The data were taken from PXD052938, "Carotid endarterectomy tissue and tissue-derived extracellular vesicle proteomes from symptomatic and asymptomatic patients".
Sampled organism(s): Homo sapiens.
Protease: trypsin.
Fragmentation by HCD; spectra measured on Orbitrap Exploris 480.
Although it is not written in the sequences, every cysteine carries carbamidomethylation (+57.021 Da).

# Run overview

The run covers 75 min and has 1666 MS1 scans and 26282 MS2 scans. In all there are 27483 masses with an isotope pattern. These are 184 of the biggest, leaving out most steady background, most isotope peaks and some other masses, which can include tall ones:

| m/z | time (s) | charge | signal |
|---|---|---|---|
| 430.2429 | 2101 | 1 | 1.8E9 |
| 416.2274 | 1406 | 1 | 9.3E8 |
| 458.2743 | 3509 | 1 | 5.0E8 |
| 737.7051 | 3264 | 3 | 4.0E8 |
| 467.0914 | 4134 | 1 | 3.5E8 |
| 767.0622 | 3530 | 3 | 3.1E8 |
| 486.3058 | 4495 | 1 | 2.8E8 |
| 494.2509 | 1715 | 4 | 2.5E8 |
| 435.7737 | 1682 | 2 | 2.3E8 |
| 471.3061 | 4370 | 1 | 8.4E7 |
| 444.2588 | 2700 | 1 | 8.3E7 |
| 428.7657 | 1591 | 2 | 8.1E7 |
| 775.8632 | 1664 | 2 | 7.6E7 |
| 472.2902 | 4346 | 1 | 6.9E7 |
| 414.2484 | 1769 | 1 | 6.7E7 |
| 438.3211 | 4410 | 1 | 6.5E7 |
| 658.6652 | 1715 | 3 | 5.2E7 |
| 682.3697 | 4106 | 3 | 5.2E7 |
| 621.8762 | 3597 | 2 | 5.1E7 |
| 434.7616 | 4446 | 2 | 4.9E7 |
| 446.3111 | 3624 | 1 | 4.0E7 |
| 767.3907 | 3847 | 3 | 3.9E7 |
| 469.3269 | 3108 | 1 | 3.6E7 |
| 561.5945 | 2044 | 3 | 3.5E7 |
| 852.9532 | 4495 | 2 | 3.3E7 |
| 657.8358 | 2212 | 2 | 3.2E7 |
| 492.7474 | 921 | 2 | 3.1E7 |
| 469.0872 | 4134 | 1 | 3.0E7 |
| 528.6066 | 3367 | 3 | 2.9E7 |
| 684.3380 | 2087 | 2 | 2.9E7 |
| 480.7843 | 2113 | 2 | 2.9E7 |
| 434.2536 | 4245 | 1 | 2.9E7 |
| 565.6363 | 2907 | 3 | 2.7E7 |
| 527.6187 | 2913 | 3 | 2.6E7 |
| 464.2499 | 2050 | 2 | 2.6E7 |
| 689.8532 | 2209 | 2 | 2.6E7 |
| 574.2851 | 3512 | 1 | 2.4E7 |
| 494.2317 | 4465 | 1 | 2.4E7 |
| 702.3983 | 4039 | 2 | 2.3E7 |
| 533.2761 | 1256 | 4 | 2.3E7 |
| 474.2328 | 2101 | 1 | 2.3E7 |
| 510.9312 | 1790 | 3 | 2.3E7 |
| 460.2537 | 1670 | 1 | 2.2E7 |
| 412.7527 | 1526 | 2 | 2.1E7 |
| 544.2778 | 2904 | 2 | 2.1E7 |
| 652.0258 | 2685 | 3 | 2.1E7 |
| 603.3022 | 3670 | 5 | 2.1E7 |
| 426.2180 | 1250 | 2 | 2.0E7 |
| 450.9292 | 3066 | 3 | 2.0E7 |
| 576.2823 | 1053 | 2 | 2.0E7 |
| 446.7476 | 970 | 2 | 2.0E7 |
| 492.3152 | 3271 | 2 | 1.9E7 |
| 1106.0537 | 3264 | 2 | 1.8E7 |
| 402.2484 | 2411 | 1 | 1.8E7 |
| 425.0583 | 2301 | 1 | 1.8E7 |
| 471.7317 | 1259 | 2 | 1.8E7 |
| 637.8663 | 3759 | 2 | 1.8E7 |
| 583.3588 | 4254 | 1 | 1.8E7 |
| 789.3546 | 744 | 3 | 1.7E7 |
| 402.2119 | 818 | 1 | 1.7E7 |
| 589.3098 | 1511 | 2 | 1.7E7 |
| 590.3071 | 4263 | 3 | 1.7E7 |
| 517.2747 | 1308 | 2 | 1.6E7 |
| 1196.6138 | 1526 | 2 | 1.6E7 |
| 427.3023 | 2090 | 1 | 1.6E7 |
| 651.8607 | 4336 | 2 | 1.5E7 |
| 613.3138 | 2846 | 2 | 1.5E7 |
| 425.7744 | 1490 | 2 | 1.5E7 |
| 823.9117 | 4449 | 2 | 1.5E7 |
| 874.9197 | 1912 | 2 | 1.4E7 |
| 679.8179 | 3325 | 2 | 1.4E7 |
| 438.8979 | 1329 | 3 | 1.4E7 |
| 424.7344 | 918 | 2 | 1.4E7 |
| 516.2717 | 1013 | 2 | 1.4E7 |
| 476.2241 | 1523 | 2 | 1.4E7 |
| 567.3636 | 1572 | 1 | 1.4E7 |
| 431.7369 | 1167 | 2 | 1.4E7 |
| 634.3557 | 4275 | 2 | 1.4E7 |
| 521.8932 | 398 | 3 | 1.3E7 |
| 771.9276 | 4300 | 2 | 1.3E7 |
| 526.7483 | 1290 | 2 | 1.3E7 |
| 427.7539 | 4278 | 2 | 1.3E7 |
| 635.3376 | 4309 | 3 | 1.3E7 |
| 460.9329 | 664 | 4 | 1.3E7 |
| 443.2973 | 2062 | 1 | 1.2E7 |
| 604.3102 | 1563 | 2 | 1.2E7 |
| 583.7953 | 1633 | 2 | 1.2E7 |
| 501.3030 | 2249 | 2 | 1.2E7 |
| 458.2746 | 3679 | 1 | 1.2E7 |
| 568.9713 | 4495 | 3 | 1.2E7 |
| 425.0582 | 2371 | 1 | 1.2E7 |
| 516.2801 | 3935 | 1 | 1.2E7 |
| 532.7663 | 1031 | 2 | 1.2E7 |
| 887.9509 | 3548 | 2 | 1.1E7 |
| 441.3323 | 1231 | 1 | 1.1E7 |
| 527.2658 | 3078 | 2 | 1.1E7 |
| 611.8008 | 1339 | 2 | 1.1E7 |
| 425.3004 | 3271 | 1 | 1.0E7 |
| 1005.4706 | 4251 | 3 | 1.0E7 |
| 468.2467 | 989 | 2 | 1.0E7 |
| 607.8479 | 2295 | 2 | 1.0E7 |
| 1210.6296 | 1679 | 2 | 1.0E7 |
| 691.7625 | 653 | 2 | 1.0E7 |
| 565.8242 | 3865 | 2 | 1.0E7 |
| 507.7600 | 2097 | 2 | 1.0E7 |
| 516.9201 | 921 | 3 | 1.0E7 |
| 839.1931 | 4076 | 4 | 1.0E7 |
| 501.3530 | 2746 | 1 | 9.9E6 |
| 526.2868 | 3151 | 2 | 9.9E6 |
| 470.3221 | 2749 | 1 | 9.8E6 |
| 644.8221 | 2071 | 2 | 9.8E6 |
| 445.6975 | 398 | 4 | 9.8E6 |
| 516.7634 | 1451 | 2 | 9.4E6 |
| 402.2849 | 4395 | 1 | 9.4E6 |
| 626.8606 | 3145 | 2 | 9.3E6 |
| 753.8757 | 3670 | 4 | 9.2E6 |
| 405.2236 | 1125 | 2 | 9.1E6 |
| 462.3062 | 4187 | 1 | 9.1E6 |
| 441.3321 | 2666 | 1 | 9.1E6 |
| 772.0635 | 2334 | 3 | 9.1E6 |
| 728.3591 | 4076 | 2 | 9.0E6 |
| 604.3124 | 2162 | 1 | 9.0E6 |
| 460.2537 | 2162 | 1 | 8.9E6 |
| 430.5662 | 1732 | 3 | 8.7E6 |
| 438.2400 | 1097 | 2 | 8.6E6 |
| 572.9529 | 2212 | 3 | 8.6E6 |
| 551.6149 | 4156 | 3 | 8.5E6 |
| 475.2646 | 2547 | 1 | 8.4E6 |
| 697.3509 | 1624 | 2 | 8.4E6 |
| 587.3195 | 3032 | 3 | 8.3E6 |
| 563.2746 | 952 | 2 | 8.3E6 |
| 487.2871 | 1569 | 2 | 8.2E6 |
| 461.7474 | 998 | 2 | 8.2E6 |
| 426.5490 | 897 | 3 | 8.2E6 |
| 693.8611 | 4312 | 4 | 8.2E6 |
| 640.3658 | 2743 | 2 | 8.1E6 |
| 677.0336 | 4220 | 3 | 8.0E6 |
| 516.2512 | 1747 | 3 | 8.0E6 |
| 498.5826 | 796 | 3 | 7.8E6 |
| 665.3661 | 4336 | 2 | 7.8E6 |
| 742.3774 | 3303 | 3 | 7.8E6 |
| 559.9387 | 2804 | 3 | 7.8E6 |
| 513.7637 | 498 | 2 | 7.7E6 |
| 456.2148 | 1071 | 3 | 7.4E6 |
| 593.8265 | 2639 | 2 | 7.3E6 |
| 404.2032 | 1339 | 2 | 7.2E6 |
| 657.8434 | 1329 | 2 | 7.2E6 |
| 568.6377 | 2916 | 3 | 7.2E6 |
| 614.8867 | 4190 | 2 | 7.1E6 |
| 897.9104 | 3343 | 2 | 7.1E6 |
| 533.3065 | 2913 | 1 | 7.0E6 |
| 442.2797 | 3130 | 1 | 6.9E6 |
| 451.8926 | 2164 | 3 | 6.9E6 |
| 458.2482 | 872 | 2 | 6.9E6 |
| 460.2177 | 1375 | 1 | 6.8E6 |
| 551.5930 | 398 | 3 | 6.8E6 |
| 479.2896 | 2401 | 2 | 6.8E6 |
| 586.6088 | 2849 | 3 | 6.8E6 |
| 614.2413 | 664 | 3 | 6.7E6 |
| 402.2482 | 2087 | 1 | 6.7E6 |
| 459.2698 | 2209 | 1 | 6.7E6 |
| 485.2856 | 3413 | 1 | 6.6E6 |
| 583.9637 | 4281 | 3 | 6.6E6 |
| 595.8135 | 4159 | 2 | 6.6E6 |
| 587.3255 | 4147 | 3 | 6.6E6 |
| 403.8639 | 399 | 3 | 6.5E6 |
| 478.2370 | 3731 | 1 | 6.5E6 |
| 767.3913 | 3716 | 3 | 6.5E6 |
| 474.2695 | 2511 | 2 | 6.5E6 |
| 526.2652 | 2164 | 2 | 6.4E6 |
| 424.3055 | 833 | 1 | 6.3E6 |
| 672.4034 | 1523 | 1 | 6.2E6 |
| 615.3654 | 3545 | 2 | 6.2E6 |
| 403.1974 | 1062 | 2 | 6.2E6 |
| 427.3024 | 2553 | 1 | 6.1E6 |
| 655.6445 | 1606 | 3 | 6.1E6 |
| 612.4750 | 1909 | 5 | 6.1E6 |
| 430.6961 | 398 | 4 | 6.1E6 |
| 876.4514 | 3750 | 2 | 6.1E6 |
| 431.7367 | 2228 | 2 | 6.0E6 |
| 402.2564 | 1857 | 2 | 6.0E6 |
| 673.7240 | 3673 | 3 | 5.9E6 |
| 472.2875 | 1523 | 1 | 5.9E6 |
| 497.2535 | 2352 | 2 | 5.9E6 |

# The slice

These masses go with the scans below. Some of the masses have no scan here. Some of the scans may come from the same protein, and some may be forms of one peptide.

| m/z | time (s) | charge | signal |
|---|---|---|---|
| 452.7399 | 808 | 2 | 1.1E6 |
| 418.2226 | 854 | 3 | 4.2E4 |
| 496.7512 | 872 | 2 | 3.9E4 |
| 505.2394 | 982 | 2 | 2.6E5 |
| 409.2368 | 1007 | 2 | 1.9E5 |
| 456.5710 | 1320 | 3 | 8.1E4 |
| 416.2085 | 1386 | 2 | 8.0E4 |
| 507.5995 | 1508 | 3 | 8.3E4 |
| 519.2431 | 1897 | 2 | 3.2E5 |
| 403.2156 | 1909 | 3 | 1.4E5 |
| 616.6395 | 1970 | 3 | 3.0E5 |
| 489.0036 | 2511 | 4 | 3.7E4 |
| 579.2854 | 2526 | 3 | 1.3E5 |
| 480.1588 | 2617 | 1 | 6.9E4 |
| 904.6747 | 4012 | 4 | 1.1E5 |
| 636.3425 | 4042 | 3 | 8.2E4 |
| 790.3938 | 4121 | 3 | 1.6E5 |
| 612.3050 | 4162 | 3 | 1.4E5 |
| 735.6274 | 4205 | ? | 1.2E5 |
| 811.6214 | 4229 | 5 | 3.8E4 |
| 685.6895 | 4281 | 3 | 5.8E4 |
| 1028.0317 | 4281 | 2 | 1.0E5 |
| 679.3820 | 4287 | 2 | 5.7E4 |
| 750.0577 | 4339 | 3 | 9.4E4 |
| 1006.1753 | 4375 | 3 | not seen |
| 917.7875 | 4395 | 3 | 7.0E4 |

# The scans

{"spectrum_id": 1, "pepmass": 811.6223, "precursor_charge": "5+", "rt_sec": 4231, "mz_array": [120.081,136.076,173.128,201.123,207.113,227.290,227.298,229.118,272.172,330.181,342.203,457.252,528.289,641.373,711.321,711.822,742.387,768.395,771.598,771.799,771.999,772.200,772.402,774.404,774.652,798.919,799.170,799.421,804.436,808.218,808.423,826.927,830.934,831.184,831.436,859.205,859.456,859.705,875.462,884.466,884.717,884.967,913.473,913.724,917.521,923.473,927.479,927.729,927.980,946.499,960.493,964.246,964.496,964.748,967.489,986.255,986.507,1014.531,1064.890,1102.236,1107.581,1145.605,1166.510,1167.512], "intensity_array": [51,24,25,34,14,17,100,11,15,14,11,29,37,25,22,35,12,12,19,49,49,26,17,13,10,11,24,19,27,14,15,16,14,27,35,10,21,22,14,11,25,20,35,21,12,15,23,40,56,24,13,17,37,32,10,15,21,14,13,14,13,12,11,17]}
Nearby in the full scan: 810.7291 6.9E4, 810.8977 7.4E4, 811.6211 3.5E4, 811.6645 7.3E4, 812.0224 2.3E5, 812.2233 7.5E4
Likeliest peptide: LSFGDTLQVQNIHGAFNALGGADRLTSNPLASHDYILK (0.60)
Source protein: Endoplasmic reticulum-Golgi intermediate compartment protein 1 (ERGIC1, Q969X5), if the peptide is right
What each peak is: 875.462 [y7+], 946.499 [y8+], 1014.531 [y19++], 913.473 [y26+++], 1064.890 [y30+++], 1107.581 [y31+++], 771.598 [y36^5], 201.123 [b2+], 330.181 [b3-H2O+], 173.128 [a2+], 808.218 [precursor-NH3^5], 120.081 [Imm-F], 136.076 [Imm-Y], 771.799 [y36^5 13C], 771.999 [y36^5 13C2], 772.200 [y36^5 13C3], 808.423 [precursor-NH3^5 13C]

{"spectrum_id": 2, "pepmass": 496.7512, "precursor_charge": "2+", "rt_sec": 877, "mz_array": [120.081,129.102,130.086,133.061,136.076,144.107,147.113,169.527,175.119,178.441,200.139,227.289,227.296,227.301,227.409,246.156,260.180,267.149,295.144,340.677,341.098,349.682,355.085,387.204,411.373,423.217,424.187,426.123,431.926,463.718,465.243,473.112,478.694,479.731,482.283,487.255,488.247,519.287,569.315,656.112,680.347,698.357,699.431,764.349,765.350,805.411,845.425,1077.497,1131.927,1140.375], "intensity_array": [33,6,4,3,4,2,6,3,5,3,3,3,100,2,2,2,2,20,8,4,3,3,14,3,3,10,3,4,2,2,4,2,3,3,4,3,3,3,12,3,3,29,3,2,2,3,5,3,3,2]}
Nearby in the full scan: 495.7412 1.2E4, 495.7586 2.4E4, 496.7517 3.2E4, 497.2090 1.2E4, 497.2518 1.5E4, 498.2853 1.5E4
Likeliest peptide: FFESHVAR (0.99)
Source protein: Stromal cell-derived factor 1 (CXCL12, P48061)
What each peak is: 175.119 [y1+], 246.156 [y2+], 482.283 [y4+], 569.315 [y5+], 698.357 [y6+], 349.682 [y6++], 845.425 [y7+], 423.217 [y7++], 295.144 [b2+], 424.187 [b3+], 680.347 [y6-H2O+], 340.677 [y6-H2O++], 267.149 [a2+], 120.081 [Imm-F]

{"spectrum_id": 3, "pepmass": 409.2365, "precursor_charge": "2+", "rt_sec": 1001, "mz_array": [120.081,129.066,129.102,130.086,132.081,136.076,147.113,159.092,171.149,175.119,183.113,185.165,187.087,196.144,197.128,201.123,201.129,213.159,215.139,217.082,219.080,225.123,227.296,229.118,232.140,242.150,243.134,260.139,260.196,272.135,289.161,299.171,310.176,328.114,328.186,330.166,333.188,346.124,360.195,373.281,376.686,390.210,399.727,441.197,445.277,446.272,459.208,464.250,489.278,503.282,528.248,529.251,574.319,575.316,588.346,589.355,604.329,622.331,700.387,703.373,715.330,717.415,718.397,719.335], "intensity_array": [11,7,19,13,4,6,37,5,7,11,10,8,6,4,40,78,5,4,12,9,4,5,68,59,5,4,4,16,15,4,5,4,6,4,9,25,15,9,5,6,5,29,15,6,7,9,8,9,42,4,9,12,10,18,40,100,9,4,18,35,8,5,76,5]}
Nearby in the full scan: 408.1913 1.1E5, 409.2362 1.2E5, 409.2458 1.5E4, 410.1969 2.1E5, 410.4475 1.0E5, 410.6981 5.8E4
Likeliest peptide: VESELIK (0.95)
Source protein: Vitamin K-dependent protein S (PROS1, P07225) (or a close relative)
What each peak is: 147.113 [y1+], 260.196 [y2+], 373.281 [y3+], 589.355 [y5+], 718.397 [y6+], 229.118 [b2+], 129.102 [y1-H2O+], 130.086 [y1-NH3+], 700.387 [y6-H2O+], 201.123 [a2+], 328.114 [internal-ESE-H2O], 330.166 [internal-SEL], 346.124 [internal-ESE], 459.208 [internal-ESEL]

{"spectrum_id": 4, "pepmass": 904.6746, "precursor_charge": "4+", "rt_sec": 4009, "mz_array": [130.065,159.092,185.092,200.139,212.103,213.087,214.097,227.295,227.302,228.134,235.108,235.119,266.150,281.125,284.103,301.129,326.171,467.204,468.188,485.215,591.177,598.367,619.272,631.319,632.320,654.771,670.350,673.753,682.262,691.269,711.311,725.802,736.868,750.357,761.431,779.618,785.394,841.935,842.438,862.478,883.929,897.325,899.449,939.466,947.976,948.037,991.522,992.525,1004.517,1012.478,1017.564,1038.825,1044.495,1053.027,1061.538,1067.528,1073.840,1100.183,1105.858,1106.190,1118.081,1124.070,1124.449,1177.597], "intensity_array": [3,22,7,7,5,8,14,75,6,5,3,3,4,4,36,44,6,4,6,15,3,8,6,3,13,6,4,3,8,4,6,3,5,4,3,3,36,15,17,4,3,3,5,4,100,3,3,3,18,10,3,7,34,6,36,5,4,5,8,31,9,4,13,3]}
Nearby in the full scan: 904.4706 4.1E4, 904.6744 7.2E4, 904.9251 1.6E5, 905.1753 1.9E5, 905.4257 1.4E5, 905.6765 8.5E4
Likeliest peptide: unknown

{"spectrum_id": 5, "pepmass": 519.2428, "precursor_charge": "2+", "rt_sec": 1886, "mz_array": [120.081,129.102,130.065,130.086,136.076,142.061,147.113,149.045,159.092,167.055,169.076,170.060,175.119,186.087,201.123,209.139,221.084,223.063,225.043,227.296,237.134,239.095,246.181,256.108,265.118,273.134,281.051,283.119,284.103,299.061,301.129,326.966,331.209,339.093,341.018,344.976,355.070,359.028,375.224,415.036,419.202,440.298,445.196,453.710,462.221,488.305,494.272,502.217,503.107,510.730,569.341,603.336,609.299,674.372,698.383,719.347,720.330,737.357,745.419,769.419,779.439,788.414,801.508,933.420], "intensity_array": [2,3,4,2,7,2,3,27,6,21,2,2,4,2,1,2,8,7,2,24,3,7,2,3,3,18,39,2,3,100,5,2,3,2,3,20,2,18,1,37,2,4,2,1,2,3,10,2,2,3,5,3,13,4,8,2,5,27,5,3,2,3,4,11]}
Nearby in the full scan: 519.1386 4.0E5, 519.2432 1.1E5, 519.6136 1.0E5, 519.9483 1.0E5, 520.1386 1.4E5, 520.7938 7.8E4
Likeliest peptide: NWQDYGVR (0.99)
Source protein: Marginal zone B- and B1-cell-specific protein (MZB1, Q8WU39)
What each peak is: 175.119 [y1+], 331.209 [y3+], 494.272 [y4+], 609.299 [y5+], 737.357 [y6+], 462.221 [y7++], 301.129 [b2+], 719.347 [y6-H2O+], 720.330 [y6-NH3+], 453.710 [y7-NH3++], 283.119 [b2-H2O+], 284.103 [b2-NH3+], 273.134 [a2+], 510.730 [precursor-NH3++], 136.076 [Imm-Y], 159.092 [Imm-W]
Another precursor seems to contribute: VRALEEANADLEVK/3 at m/z 519.61, with 147.113 [y1+], 246.181 [y2+], 375.224 [y3+], 440.298 [b4+], 488.305 [y4+], 569.341 [b5+], 603.336 [y5+], 674.372 [y6+], 698.383 [b6+], 769.419 [b7+], 788.414 [y7+]

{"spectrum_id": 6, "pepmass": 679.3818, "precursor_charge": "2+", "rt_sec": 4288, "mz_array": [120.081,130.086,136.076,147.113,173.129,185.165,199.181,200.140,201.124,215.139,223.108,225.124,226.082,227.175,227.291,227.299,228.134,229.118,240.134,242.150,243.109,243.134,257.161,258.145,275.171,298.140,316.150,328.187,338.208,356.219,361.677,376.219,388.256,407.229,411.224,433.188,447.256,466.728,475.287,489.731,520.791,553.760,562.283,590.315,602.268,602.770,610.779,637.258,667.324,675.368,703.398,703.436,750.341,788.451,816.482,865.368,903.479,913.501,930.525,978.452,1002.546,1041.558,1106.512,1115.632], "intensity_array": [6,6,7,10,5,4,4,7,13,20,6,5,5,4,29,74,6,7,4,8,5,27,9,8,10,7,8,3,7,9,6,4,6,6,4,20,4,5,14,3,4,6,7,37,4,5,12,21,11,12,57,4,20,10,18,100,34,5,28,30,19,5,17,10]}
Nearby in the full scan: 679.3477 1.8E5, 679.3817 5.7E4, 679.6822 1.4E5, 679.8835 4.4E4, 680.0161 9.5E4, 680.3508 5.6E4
Likeliest peptide: ELLVDLIDASAAK (0.99)
Source protein: Plexin-D1 (PLXND1, Q9Y4D7)
What each peak is: 147.113 [y1+], 376.219 [y4+], 447.256 [y5+], 562.283 [y6+], 675.368 [y7+], 788.451 [y8+], 903.479 [y9+], 1002.546 [y10+], 1115.632 [y11+], 243.134 [b2+], 356.219 [b3+], 130.086 [y1-NH3+], 200.140 [y2-H2O+], 201.124 [y2-NH3+], 225.124 [b2-H2O+], 338.208 [b3-H2O+], 215.139 [a2+], 328.187 [internal-LVD]
Another precursor seems to contribute: SYRDDIDLQNLIDSLQK/3 at m/z 679.35, with 275.171 [y2+], 388.256 [y3+], 475.287 [y4+], 590.315 [y5+], 637.258 [b5+], 703.398 [y6+], 750.341 [b6+], 816.482 [y7+], 865.368 [b7+], 930.525 [y8+], 978.452 [b8+], 1106.512 [b9+]

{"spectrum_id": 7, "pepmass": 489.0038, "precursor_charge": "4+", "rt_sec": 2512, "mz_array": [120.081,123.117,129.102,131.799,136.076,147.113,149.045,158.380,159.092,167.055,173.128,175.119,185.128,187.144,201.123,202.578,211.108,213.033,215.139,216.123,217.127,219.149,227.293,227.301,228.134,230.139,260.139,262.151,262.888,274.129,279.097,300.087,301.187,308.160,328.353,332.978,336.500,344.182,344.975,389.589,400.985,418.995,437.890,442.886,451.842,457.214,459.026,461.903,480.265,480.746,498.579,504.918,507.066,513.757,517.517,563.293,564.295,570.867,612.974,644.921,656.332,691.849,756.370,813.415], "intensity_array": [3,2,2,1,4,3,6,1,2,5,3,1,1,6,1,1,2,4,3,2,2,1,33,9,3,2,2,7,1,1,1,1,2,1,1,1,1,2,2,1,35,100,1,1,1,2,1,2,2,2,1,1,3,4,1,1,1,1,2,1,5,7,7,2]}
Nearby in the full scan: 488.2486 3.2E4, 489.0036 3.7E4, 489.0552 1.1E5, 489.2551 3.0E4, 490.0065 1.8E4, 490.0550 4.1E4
Likeliest peptide: VQTLEAWVIHGGREDSR (0.90)
Source protein: ADP-ribosyl cyclase/cyclic ADP-ribose hydrolase 1 (CD38, P28907)
What each peak is: 175.119 [y1+], 262.151 [y2+], 457.214 [y8++], 513.757 [y9++], 563.293 [y10++], 656.332 [y11++], 437.890 [y11+++], 691.849 [y12++], 756.370 [y13++], 228.134 [b2+], 211.108 [b2-NH3+], 301.187 [a3+], 159.092 [Imm-W]

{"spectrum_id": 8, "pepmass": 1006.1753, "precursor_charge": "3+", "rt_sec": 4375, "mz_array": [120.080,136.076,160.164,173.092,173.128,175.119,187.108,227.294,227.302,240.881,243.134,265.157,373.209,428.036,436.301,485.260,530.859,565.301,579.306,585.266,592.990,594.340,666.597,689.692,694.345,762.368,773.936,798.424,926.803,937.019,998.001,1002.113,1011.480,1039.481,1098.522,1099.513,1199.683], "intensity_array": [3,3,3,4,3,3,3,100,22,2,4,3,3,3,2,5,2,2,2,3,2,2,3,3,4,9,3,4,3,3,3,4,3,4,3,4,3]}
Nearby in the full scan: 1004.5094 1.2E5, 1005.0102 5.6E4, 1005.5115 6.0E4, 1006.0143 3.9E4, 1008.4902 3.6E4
Likeliest peptide: unassigned

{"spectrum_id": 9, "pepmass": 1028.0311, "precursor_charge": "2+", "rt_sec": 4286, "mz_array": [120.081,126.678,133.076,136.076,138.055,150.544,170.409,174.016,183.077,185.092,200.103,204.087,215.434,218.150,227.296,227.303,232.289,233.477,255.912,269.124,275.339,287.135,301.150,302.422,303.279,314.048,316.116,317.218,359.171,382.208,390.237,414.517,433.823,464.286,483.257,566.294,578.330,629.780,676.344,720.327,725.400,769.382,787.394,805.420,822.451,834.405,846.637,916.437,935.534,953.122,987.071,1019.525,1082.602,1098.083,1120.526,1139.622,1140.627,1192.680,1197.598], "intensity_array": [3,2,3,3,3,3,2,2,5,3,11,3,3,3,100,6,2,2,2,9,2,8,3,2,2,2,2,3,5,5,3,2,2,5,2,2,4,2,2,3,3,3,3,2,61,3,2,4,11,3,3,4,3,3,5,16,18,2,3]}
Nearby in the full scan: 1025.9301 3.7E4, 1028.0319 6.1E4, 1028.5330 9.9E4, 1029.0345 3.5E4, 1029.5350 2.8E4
Likeliest peptide: AQSLTTGQEGFIPFNFVAK (0.99)
Source protein: Tyrosine-protein kinase Lck (LCK, P06239)
What each peak is: 218.150 [y2+], 317.218 [y3+], 464.286 [y4+], 578.330 [y5+], 725.400 [y6+], 822.451 [y7+], 935.534 [y8+], 1082.602 [y9+], 1139.622 [y10+], 200.103 [b2+], 287.135 [b3+], 787.394 [b8+], 916.437 [b9+], 1120.526 [b11+], 805.420 [y7-NH3+], 183.077 [b2-NH3+], 269.124 [b3-H2O+], 382.208 [b4-H2O+], 483.257 [b5-H2O+], 769.382 [b8-H2O+], 1019.525 [precursor-NH3++], 359.171 [internal-PFN], 676.344 [internal-PFNFVA], 120.081 [Imm-F], 1140.627 [y10+ 13C]

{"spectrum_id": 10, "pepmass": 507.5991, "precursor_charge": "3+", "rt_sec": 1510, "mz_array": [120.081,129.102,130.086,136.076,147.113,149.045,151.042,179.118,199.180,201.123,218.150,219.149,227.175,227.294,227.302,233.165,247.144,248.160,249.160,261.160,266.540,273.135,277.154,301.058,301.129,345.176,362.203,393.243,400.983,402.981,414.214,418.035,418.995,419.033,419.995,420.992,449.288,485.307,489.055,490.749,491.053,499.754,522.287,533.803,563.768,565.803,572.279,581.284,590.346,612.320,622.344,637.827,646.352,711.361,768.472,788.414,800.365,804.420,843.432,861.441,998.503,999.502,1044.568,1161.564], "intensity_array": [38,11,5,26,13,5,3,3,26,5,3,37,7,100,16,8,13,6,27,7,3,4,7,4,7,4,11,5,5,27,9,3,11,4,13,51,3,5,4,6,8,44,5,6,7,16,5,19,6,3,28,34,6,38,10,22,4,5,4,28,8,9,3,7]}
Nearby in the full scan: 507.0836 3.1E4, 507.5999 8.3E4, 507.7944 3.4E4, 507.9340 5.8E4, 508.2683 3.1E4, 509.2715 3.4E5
Likeliest peptide: VFIYHGSANGINTK (0.99)
Source protein: Integrin alpha-6 (ITGA6, P23229)
What each peak is: 147.113 [y1+], 248.160 [y2+], 362.203 [y3+], 646.352 [y6+], 861.441 [y9+], 998.503 [y10+], 499.754 [y10++], 1161.564 [y11+], 581.284 [y11++], 637.827 [y12++], 711.361 [y13++], 247.144 [b2+], 129.102 [y1-H2O+], 130.086 [y1-NH3+], 345.176 [y3-NH3+], 843.432 [y9-H2O+], 490.749 [y10-H2O++], 572.279 [y11-H2O++], 219.149 [a2+], 233.165 [internal-FI-CO], 249.160 [internal-IY-CO], 261.160 [internal-FI], 273.135 [internal-YH-CO], 277.154 [internal-IY], 301.129 [internal-YH], 414.214 [internal-IYH], 120.081 [Imm-F], 136.076 [Imm-Y], 999.502 [y10+ 13C]

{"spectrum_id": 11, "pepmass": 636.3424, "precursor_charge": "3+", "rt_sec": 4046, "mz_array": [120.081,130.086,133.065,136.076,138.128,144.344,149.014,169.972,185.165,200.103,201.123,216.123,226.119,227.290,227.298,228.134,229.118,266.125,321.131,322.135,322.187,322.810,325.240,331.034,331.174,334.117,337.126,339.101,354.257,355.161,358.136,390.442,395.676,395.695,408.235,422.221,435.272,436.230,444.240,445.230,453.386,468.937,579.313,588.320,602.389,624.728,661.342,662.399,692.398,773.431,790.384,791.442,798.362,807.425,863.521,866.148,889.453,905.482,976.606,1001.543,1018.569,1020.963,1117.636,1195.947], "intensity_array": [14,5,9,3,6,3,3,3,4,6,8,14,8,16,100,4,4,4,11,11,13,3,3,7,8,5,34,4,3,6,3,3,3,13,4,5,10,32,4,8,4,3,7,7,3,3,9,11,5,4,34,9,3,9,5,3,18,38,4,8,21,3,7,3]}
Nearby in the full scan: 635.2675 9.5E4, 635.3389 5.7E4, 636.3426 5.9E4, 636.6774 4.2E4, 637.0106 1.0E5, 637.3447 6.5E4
Likeliest peptide: HQGLPQEVLNENLLRF (0.99)
Source protein: Alpha-S1-casein (CSN1S1, P02662, Bos taurus), a common contaminant
What each peak is: 322.187 [y2+], 435.272 [y3+], 662.399 [y5+], 791.442 [y6+], 905.482 [y7+], 1018.569 [y8+], 1117.636 [y9+], 266.125 [b2+], 436.230 [b4+], 661.342 [b6+], 331.174 [b6++], 790.384 [b7+], 395.695 [b7++], 889.453 [b8+], 445.230 [b8++], 773.431 [y6-H2O+], 444.240 [y7-H2O++], 1001.543 [y8-NH3+], 408.235 [a4+], 201.123 [internal-EV-CO], 226.119 [internal-PQ], 228.134 [internal-LN], 229.118 [internal-EV], 355.161 [internal-PQE], 358.136 [internal-NEN], 120.081 [Imm-F]

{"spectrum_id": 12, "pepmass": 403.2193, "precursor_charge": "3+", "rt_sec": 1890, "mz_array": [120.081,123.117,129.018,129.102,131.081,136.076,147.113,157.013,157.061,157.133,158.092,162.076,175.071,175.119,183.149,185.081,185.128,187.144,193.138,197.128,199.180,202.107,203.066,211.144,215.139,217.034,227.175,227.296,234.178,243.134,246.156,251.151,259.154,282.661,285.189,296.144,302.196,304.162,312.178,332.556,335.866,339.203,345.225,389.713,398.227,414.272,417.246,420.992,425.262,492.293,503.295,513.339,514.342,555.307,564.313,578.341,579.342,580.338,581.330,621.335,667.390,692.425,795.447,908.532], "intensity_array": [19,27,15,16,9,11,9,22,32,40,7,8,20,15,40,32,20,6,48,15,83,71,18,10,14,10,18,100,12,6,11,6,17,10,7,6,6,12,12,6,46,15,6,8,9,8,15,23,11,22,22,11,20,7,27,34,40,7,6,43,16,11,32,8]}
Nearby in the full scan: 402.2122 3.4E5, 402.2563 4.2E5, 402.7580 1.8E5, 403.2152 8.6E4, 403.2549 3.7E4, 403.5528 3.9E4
Likeliest peptide: SDPIQLEIHR (0.90)
Source protein: High affinity immunoglobulin gamma Fc receptor I (FCGR1A, P12314) (or a close relative)
What each peak is: 175.119 [y1+], 312.178 [y2+], 425.262 [y3+], 667.390 [y5+], 795.447 [y6+], 398.227 [y6++], 908.532 [y7+], 503.295 [y8++], 335.866 [y8+++], 203.066 [b2+], 158.092 [y1-NH3+], 389.713 [y6-NH3++], 175.071 [a2+]

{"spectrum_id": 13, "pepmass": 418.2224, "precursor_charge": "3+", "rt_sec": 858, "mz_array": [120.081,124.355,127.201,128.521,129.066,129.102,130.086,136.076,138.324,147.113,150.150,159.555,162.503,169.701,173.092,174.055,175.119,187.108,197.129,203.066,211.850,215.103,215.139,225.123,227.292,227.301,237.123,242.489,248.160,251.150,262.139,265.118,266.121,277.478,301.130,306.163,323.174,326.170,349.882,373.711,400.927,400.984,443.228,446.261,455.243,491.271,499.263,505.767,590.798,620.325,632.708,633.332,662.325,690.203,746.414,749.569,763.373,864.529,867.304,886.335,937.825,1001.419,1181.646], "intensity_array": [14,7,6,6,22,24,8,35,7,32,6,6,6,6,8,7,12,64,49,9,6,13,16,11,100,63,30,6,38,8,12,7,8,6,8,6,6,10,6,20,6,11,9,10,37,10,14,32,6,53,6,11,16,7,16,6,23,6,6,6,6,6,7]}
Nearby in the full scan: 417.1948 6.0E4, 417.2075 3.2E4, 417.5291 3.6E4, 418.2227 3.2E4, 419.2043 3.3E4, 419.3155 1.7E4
Likeliest peptide: EITYINRDTK (0.99)
Source protein: Secreted frizzled-related protein 2 (SFRP2, Q96HF1)
What each peak is: 147.113 [y1+], 248.160 [y2+], 633.332 [y5+], 746.414 [y6+], 373.711 [y6++], 455.243 [y7++], 505.767 [y8++], 620.325 [b5+], 129.102 [y1-H2O+], 130.086 [y1-NH3+], 173.092 [y3-H2O++], 225.123 [b2-H2O+], 326.170 [b3-H2O+], 215.139 [a2+], 499.263 [internal-INRD], 136.076 [Imm-Y]

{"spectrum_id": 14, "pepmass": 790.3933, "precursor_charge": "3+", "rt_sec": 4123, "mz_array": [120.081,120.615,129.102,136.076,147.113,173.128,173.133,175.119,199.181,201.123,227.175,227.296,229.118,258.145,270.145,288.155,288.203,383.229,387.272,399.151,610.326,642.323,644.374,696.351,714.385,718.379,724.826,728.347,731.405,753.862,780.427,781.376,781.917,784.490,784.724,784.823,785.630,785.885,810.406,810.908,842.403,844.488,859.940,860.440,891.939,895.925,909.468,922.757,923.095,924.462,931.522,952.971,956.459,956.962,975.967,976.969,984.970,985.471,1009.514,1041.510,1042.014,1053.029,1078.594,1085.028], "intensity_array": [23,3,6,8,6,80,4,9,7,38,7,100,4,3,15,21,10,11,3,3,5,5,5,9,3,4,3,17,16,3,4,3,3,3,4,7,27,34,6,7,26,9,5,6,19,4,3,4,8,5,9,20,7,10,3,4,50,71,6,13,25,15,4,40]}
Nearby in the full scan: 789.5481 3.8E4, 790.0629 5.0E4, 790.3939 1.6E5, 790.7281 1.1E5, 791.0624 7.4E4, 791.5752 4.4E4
Likeliest peptide: SLSLGEVLDGDRM[Oxidation]AESLYEIR (0.99)
Source protein: Transmembrane 9 superfamily member 1 (TM9SF1, O15321)
What each peak is: 175.119 [y1+], 288.203 [y2+], 780.427 [y6+], 909.468 [y7+], 642.323 [y10++], 728.347 [y12++], 842.403 [y14++], 891.939 [y15++], 956.459 [y16++], 984.970 [y17++], 1041.510 [y18++], 1085.028 [y19++], 201.123 [b2+], 288.155 [b3+], 976.969 [b18++], 610.326 [y10-CH4SO++], 696.351 [y12-CH4SO++], 810.406 [y14-CH4SO++], 859.940 [y15-CH4SO++], 924.462 [y16-CH4SO++], 952.971 [y17-CH4SO++], 975.967 [y17-H2O++], 1009.514 [y18-CH4SO++], 1053.029 [y19-CH4SO++], 270.145 [b3-H2O+], 383.229 [b4-H2O+], 173.128 [a2+], 784.724 [precursor-NH3+++], 229.118 [internal-EV], 258.145 [internal-SLG], 136.076 [Imm-Y], 810.908 [y14-CH4SO++ 13C], 860.440 [y15-CH4SO++ 13C], 956.962 [y16++ 13C], 985.471 [y17++ 13C], 1042.014 [y18++ 13C]

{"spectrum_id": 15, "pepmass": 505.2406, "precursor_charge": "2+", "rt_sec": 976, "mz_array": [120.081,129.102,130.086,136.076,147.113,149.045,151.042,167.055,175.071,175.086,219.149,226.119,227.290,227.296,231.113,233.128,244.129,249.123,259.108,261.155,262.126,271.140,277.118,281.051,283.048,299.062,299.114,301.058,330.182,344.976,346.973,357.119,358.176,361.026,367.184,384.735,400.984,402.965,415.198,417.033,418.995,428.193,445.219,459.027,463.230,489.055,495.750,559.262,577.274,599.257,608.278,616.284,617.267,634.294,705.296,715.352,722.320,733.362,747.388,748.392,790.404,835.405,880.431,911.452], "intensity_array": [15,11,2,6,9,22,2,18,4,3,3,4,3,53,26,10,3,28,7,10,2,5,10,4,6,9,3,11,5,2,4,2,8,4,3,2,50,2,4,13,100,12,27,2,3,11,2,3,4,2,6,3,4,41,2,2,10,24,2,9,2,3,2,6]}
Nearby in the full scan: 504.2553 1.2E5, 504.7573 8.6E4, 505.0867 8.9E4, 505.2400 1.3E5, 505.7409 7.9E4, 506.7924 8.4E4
Likeliest peptide: EFVGNW[Oxidation]NK (0.90)
Source protein: Lactadherin (MFGE8, Q08431)
What each peak is: 147.113 [y1+], 261.155 [y2+], 463.230 [y3+], 577.274 [y4+], 634.294 [y5+], 733.362 [y6+], 367.184 [y6++], 880.431 [y7+], 277.118 [b2+], 129.102 [y1-H2O+], 130.086 [y1-NH3+], 244.129 [y2-NH3+], 445.219 [y3-H2O+], 559.262 [y4-H2O+], 617.267 [y5-NH3+], 259.108 [b2-H2O+], 358.176 [b3-H2O+], 415.198 [b4-H2O+], 249.123 [a2+], 271.140 [internal-VGN], 120.081 [Imm-F]

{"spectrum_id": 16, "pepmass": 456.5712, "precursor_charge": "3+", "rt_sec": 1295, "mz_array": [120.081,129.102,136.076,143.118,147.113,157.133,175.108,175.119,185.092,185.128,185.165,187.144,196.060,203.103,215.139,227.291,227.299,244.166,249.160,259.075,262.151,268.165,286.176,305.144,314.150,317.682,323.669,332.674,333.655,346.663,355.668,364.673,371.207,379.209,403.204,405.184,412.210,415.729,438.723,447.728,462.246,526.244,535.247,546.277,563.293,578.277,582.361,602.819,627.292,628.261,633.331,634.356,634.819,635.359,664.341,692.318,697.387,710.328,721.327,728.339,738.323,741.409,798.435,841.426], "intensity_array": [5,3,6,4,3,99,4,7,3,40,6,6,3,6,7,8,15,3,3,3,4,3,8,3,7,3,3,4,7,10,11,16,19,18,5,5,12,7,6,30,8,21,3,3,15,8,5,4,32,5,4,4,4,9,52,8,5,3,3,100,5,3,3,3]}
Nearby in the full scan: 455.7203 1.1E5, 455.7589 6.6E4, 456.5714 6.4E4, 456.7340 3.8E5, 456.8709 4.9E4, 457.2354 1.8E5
Likeliest peptide: VLM[Oxidation]EFVENSRK (0.90)
Source protein: Choline transporter-like protein 1 (SLC44A1, Q8WWI5)
What each peak is: 147.113 [y1+], 633.331 [y5+], 578.277 [y9++], 634.819 [y10++], 129.102 [y1-H2O+], 546.277 [y9-CH4SO++], 602.819 [y10-CH4SO++], 185.165 [a2+], 120.081 [Imm-F]
Another precursor seems to contribute: ALTTM[Oxidation]GFR/2 at m/z 456.73, with 175.119 [y1+], 185.128 [b2+], 286.176 [b3+], 379.209 [y3+], 526.244 [y4+], 627.292 [y5+], 728.339 [y6+], 841.426 [y7+]

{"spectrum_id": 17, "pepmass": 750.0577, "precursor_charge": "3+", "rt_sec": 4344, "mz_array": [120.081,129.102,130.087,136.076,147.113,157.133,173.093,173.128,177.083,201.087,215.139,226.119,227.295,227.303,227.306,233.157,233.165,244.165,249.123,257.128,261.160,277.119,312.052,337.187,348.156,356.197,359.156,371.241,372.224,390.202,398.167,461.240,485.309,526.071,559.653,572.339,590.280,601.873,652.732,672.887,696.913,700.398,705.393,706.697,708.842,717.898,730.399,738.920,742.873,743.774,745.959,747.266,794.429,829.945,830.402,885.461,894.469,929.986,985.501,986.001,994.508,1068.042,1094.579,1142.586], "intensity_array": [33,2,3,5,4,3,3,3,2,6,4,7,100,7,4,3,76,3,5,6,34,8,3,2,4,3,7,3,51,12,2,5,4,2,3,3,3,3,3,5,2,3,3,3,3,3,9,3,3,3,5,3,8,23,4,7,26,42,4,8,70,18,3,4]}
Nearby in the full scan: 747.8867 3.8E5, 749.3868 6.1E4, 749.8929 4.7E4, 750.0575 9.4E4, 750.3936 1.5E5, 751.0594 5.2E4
Likeliest peptide: LFEAEAQDLFRDIQSLPQK (0.99)
Source protein: EH domain-containing protein 4 (EHD4, Q9H223)
What each peak is: 147.113 [y1+], 372.224 [y3+], 485.309 [y4+], 572.339 [y5+], 700.398 [y6+], 672.887 [y11++], 730.399 [y12++], 794.429 [y13++], 829.945 [y14++], 894.469 [y15++], 929.986 [y16++], 994.508 [y17++], 1068.042 [y18++], 261.160 [b2+], 390.202 [b3+], 461.240 [b4+], 590.280 [b5+], 129.102 [y1-H2O+], 130.087 [y1-NH3+], 885.461 [y15-H2O++], 985.501 [y17-H2O++], 986.001 [y17-NH3++], 830.402 [b14-NH3++], 233.165 [a2+], 173.093 [internal-EA-CO], 201.087 [internal-EA], 226.119 [internal-PQ], 249.123 [internal-FE-CO], 277.119 [internal-FE], 348.156 [internal-FEA], 120.081 [Imm-F]

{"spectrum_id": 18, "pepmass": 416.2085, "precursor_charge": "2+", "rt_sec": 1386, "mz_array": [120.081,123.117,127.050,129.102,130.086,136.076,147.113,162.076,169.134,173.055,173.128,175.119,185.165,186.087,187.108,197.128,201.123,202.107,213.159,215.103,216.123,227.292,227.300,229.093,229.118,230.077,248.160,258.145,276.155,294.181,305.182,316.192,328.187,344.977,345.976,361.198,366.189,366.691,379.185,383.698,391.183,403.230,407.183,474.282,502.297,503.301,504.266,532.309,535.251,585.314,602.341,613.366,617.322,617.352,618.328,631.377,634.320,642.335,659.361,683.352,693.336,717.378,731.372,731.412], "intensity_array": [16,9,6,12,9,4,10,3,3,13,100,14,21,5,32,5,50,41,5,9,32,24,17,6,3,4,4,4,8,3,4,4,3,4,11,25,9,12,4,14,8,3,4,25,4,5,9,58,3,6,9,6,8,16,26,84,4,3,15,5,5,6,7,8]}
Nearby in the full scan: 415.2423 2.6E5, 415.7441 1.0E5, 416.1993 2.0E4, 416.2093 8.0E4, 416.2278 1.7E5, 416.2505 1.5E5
Likeliest peptide: GN[Deamidated]GQIWR (0.85)
Source protein: Scavenger receptor cysteine-rich type 1 protein M130 (CD163, Q86VB7)
What each peak is: 175.119 [y1+], 361.198 [y2+], 474.282 [y3+], 602.341 [y4+], 659.361 [y5+], 173.055 [b2+], 230.077 [b3+], 585.314 [y4-NH3+], 642.335 [y5-NH3+], 379.185 [y6-NH3++]

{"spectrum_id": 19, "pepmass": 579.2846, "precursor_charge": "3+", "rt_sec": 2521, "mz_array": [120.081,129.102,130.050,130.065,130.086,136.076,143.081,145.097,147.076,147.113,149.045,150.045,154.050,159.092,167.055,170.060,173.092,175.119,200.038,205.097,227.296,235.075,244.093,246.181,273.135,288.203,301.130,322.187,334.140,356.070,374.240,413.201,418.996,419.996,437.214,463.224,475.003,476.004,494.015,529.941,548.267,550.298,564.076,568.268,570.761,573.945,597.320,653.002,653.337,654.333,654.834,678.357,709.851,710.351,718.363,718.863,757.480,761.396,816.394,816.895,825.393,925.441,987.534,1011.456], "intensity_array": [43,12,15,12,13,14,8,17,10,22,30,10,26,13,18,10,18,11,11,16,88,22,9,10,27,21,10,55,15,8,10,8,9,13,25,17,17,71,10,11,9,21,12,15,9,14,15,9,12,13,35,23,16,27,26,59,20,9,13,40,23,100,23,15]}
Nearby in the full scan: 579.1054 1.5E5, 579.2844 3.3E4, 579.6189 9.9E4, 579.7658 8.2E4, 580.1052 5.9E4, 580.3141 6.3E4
Likeliest peptide: NWQDYGVREVDQVK (0.90)
Source protein: Marginal zone B- and B1-cell-specific protein (MZB1, Q8WU39)
What each peak is: 147.113 [y1+], 246.181 [y2+], 374.240 [y3+], 654.333 [y11++], 718.363 [y12++], 301.130 [b2+], 129.102 [y1-H2O+], 130.086 [y1-NH3+], 709.851 [y12-NH3++], 273.135 [a2+], 136.076 [Imm-Y], 159.092 [Imm-W], 710.351 [y12-NH3++ 13C]
Another precursor seems to contribute: FGEM[Oxidation]QLDFR/2 at m/z 579.77, with 175.119 [y1+], 205.097 [b2+], 322.187 [y2+], 334.140 [b3+], 437.214 [y3+], 550.298 [y4+], 678.357 [y5+], 825.393 [y6+], 1011.456 [y8+]

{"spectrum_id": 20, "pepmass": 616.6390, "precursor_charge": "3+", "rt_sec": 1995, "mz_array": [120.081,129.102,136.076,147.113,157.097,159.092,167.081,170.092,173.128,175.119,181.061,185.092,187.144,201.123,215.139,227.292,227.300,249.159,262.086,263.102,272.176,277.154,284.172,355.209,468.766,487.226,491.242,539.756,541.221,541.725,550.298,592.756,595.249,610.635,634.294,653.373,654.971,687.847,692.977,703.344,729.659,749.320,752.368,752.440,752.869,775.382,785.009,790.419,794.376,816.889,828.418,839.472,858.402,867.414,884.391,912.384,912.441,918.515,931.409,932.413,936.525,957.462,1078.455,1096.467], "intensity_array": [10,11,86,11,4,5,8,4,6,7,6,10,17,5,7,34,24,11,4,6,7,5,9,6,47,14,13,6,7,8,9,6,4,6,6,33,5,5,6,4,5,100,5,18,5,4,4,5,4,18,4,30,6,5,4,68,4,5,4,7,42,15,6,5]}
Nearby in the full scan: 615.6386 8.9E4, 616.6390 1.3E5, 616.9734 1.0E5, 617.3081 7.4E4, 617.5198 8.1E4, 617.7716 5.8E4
Likeliest peptide: RSNEFDYPSVGQLAHK (0.99)
Source protein: Integrin beta-2 (ITGB2, P05107)
What each peak is: 147.113 [y1+], 284.172 [y2+], 355.209 [y3+], 653.373 [y6+], 752.440 [y7+], 839.472 [y8+], 936.525 [y9+], 468.766 [y9++], 550.298 [y10++], 487.226 [b4+], 634.294 [b5+], 749.320 [b6+], 912.384 [b7+], 1096.467 [b9+], 129.102 [y1-H2O+], 918.515 [y9-H2O+], 794.376 [y14-NH3++], 1078.455 [b9-H2O+], 884.391 [a7+], 610.635 [precursor-H2O+++], 157.097 [internal-VG], 167.081 [internal-PS-H2O], 185.092 [internal-PS], 263.102 [internal-FD], 120.081 [Imm-F], 136.076 [Imm-Y]

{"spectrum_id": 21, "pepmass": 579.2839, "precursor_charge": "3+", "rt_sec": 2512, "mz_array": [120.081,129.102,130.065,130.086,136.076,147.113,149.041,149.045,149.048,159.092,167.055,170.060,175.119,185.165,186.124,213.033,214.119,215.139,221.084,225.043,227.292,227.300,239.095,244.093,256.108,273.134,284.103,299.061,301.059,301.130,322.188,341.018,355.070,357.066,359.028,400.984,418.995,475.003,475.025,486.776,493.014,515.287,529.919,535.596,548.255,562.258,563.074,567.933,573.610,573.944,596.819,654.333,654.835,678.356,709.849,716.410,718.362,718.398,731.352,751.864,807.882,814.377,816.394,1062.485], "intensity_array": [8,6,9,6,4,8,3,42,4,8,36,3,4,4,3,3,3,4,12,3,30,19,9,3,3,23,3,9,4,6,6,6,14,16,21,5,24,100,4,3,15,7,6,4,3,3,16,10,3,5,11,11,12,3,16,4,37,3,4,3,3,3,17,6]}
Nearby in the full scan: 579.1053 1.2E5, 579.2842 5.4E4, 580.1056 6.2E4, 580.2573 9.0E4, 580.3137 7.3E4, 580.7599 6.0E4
Same precursor as scan 19 and at about the same time. Recurring here: that scan's b2+, y1+, y11++ and y12++.
Likeliest peptide: NWQDYGVREVDQVK (0.90)
Source protein: Marginal zone B- and B1-cell-specific protein (MZB1, Q8WU39)
What each peak is: 147.113 [y1+], 486.776 [y8++], 515.287 [y9++], 596.819 [y10++], 654.333 [y11++], 718.362 [y12++], 301.130 [b2+], 129.102 [y1-H2O+], 130.086 [y1-NH3+], 709.849 [y12-NH3++], 284.103 [b2-NH3+], 273.134 [a2+], 573.610 [precursor-NH3+++], 136.076 [Imm-Y], 159.092 [Imm-W], 573.944 [precursor-NH3+++ 13C], 654.835 [y11++ 13C]

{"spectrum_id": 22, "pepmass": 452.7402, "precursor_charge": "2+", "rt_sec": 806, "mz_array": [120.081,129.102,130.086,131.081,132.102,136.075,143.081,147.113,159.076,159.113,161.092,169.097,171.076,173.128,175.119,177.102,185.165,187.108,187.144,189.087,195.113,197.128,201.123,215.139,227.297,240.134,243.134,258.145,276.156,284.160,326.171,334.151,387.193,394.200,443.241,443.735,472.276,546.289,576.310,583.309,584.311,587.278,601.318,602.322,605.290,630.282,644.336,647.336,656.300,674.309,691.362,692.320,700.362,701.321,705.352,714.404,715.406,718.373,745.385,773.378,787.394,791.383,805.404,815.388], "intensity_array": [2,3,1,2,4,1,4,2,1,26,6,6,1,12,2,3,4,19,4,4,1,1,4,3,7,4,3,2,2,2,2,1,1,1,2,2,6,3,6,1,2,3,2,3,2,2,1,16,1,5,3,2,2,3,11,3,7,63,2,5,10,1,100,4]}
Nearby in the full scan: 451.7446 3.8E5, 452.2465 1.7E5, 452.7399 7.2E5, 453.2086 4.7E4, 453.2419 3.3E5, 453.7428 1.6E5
Likeliest peptide: VSATREEL (0.99)
Source protein: Marginal zone B- and B1-cell-specific protein (MZB1, Q8WU39)
What each peak is: 132.102 [y1+], 546.289 [y4+], 647.336 [y5+], 718.373 [y6+], 805.404 [y7+], 187.108 [b2+], 258.145 [b3+], 644.336 [b6+], 773.378 [b7+], 387.193 [b7++], 243.134 [y2-H2O+], 700.362 [y6-H2O+], 787.394 [y7-H2O+], 394.200 [y7-H2O++], 169.097 [b2-H2O+], 240.134 [b3-H2O+], 159.113 [a2+], 745.385 [a7+], 443.735 [precursor-H2O++], 131.081 [internal-SA-CO], 159.076 [internal-SA]

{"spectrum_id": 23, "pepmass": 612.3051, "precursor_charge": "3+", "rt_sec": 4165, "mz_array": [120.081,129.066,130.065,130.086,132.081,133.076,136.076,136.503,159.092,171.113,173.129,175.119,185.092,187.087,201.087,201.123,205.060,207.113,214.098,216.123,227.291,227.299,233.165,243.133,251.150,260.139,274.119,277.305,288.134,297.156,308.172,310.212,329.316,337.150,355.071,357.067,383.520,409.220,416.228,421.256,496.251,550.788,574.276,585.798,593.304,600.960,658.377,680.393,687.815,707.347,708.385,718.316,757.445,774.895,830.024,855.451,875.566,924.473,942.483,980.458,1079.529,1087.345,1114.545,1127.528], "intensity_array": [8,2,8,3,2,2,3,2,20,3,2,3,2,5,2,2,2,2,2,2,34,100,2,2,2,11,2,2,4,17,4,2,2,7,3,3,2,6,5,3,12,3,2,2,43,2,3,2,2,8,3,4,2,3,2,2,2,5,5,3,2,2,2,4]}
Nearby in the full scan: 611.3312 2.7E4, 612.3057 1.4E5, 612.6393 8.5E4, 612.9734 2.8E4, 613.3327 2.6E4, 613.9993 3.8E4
Likeliest peptide: TWGLHLFSWNPSYAR (0.99)
Source protein: Lactadherin (MFGE8, Q08431)
What each peak is: 175.119 [y1+], 409.220 [y3+], 496.251 [y4+], 593.304 [y5+], 297.156 [y5++], 707.347 [y6+], 980.458 [y8+], 1127.528 [y9+], 288.134 [b2+], 708.385 [b6+], 855.451 [b7+], 942.483 [b8+], 924.473 [b8-H2O+], 260.139 [a2+], 680.393 [a6+], 308.172 [internal-GLH], 421.256 [internal-GLHL], 120.081 [Imm-F], 136.076 [Imm-Y], 159.092 [Imm-W]

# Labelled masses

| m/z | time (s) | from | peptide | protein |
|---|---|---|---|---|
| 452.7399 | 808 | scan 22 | VSATREEL | MZB1 |
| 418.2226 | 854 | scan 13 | EITYINRDTK | SFRP2 |
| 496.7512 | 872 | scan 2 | FFESHVAR | CXCL12 |
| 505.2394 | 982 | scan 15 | EFVGNW[Oxidation]NK | MFGE8 |
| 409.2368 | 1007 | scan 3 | VESELIK | PROS1 (or a close relative) |
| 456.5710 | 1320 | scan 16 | VLM[Oxidation]EFVENSRK | SLC44A1 |
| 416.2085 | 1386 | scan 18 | GN[Deamidated]GQIWR | CD163 |
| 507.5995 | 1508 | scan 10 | VFIYHGSANGINTK | ITGA6 |
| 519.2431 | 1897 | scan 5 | NWQDYGVR | MZB1 |
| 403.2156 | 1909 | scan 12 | SDPIQLEIHR | FCGR1A (or a close relative) |
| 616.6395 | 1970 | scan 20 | RSNEFDYPSVGQLAHK | ITGB2 |
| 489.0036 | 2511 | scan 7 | VQTLEAWVIHGGREDSR | CD38 |
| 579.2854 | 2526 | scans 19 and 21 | NWQDYGVREVDQVK | MZB1 |
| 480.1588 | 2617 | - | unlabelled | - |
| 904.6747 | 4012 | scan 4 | unlabelled | - |
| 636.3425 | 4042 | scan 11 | HQGLPQEVLNENLLRF | CSN1S1 of Bos taurus, a contaminant |
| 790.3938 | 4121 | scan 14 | SLSLGEVLDGDRM[Oxidation]AESLYEIR | TM9SF1 |
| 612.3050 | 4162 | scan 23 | TWGLHLFSWNPSYAR | MFGE8 |
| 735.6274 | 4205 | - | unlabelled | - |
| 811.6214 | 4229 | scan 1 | LSFGDTLQVQNIHGAFNALGGADRLTSNPLASHDYILK (uncertain) | ERGIC1, if the peptide is right |
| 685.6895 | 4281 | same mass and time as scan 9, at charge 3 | AQSLTTGQEGFIPFNFVAK | LCK |
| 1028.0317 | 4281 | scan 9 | AQSLTTGQEGFIPFNFVAK | LCK |
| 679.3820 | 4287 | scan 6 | ELLVDLIDASAAK | PLXND1 |
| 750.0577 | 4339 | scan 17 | LFEAEAQDLFRDIQSLPQK | EHD4 |
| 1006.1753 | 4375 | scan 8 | unlabelled | - |
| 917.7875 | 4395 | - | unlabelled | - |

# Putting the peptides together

- Scans 5, 19, 21 and 22: 3 peptides of Marginal zone B- and B1-cell-specific protein (MZB1, Q8WU39). These scans cover residues 98-111 and 182-189 of its 189 residues.
- Scans 15 and 23: 2 peptides of Lactadherin (MFGE8, Q08431). These scans cover residues 181-188 and 254-268 of its 387 residues.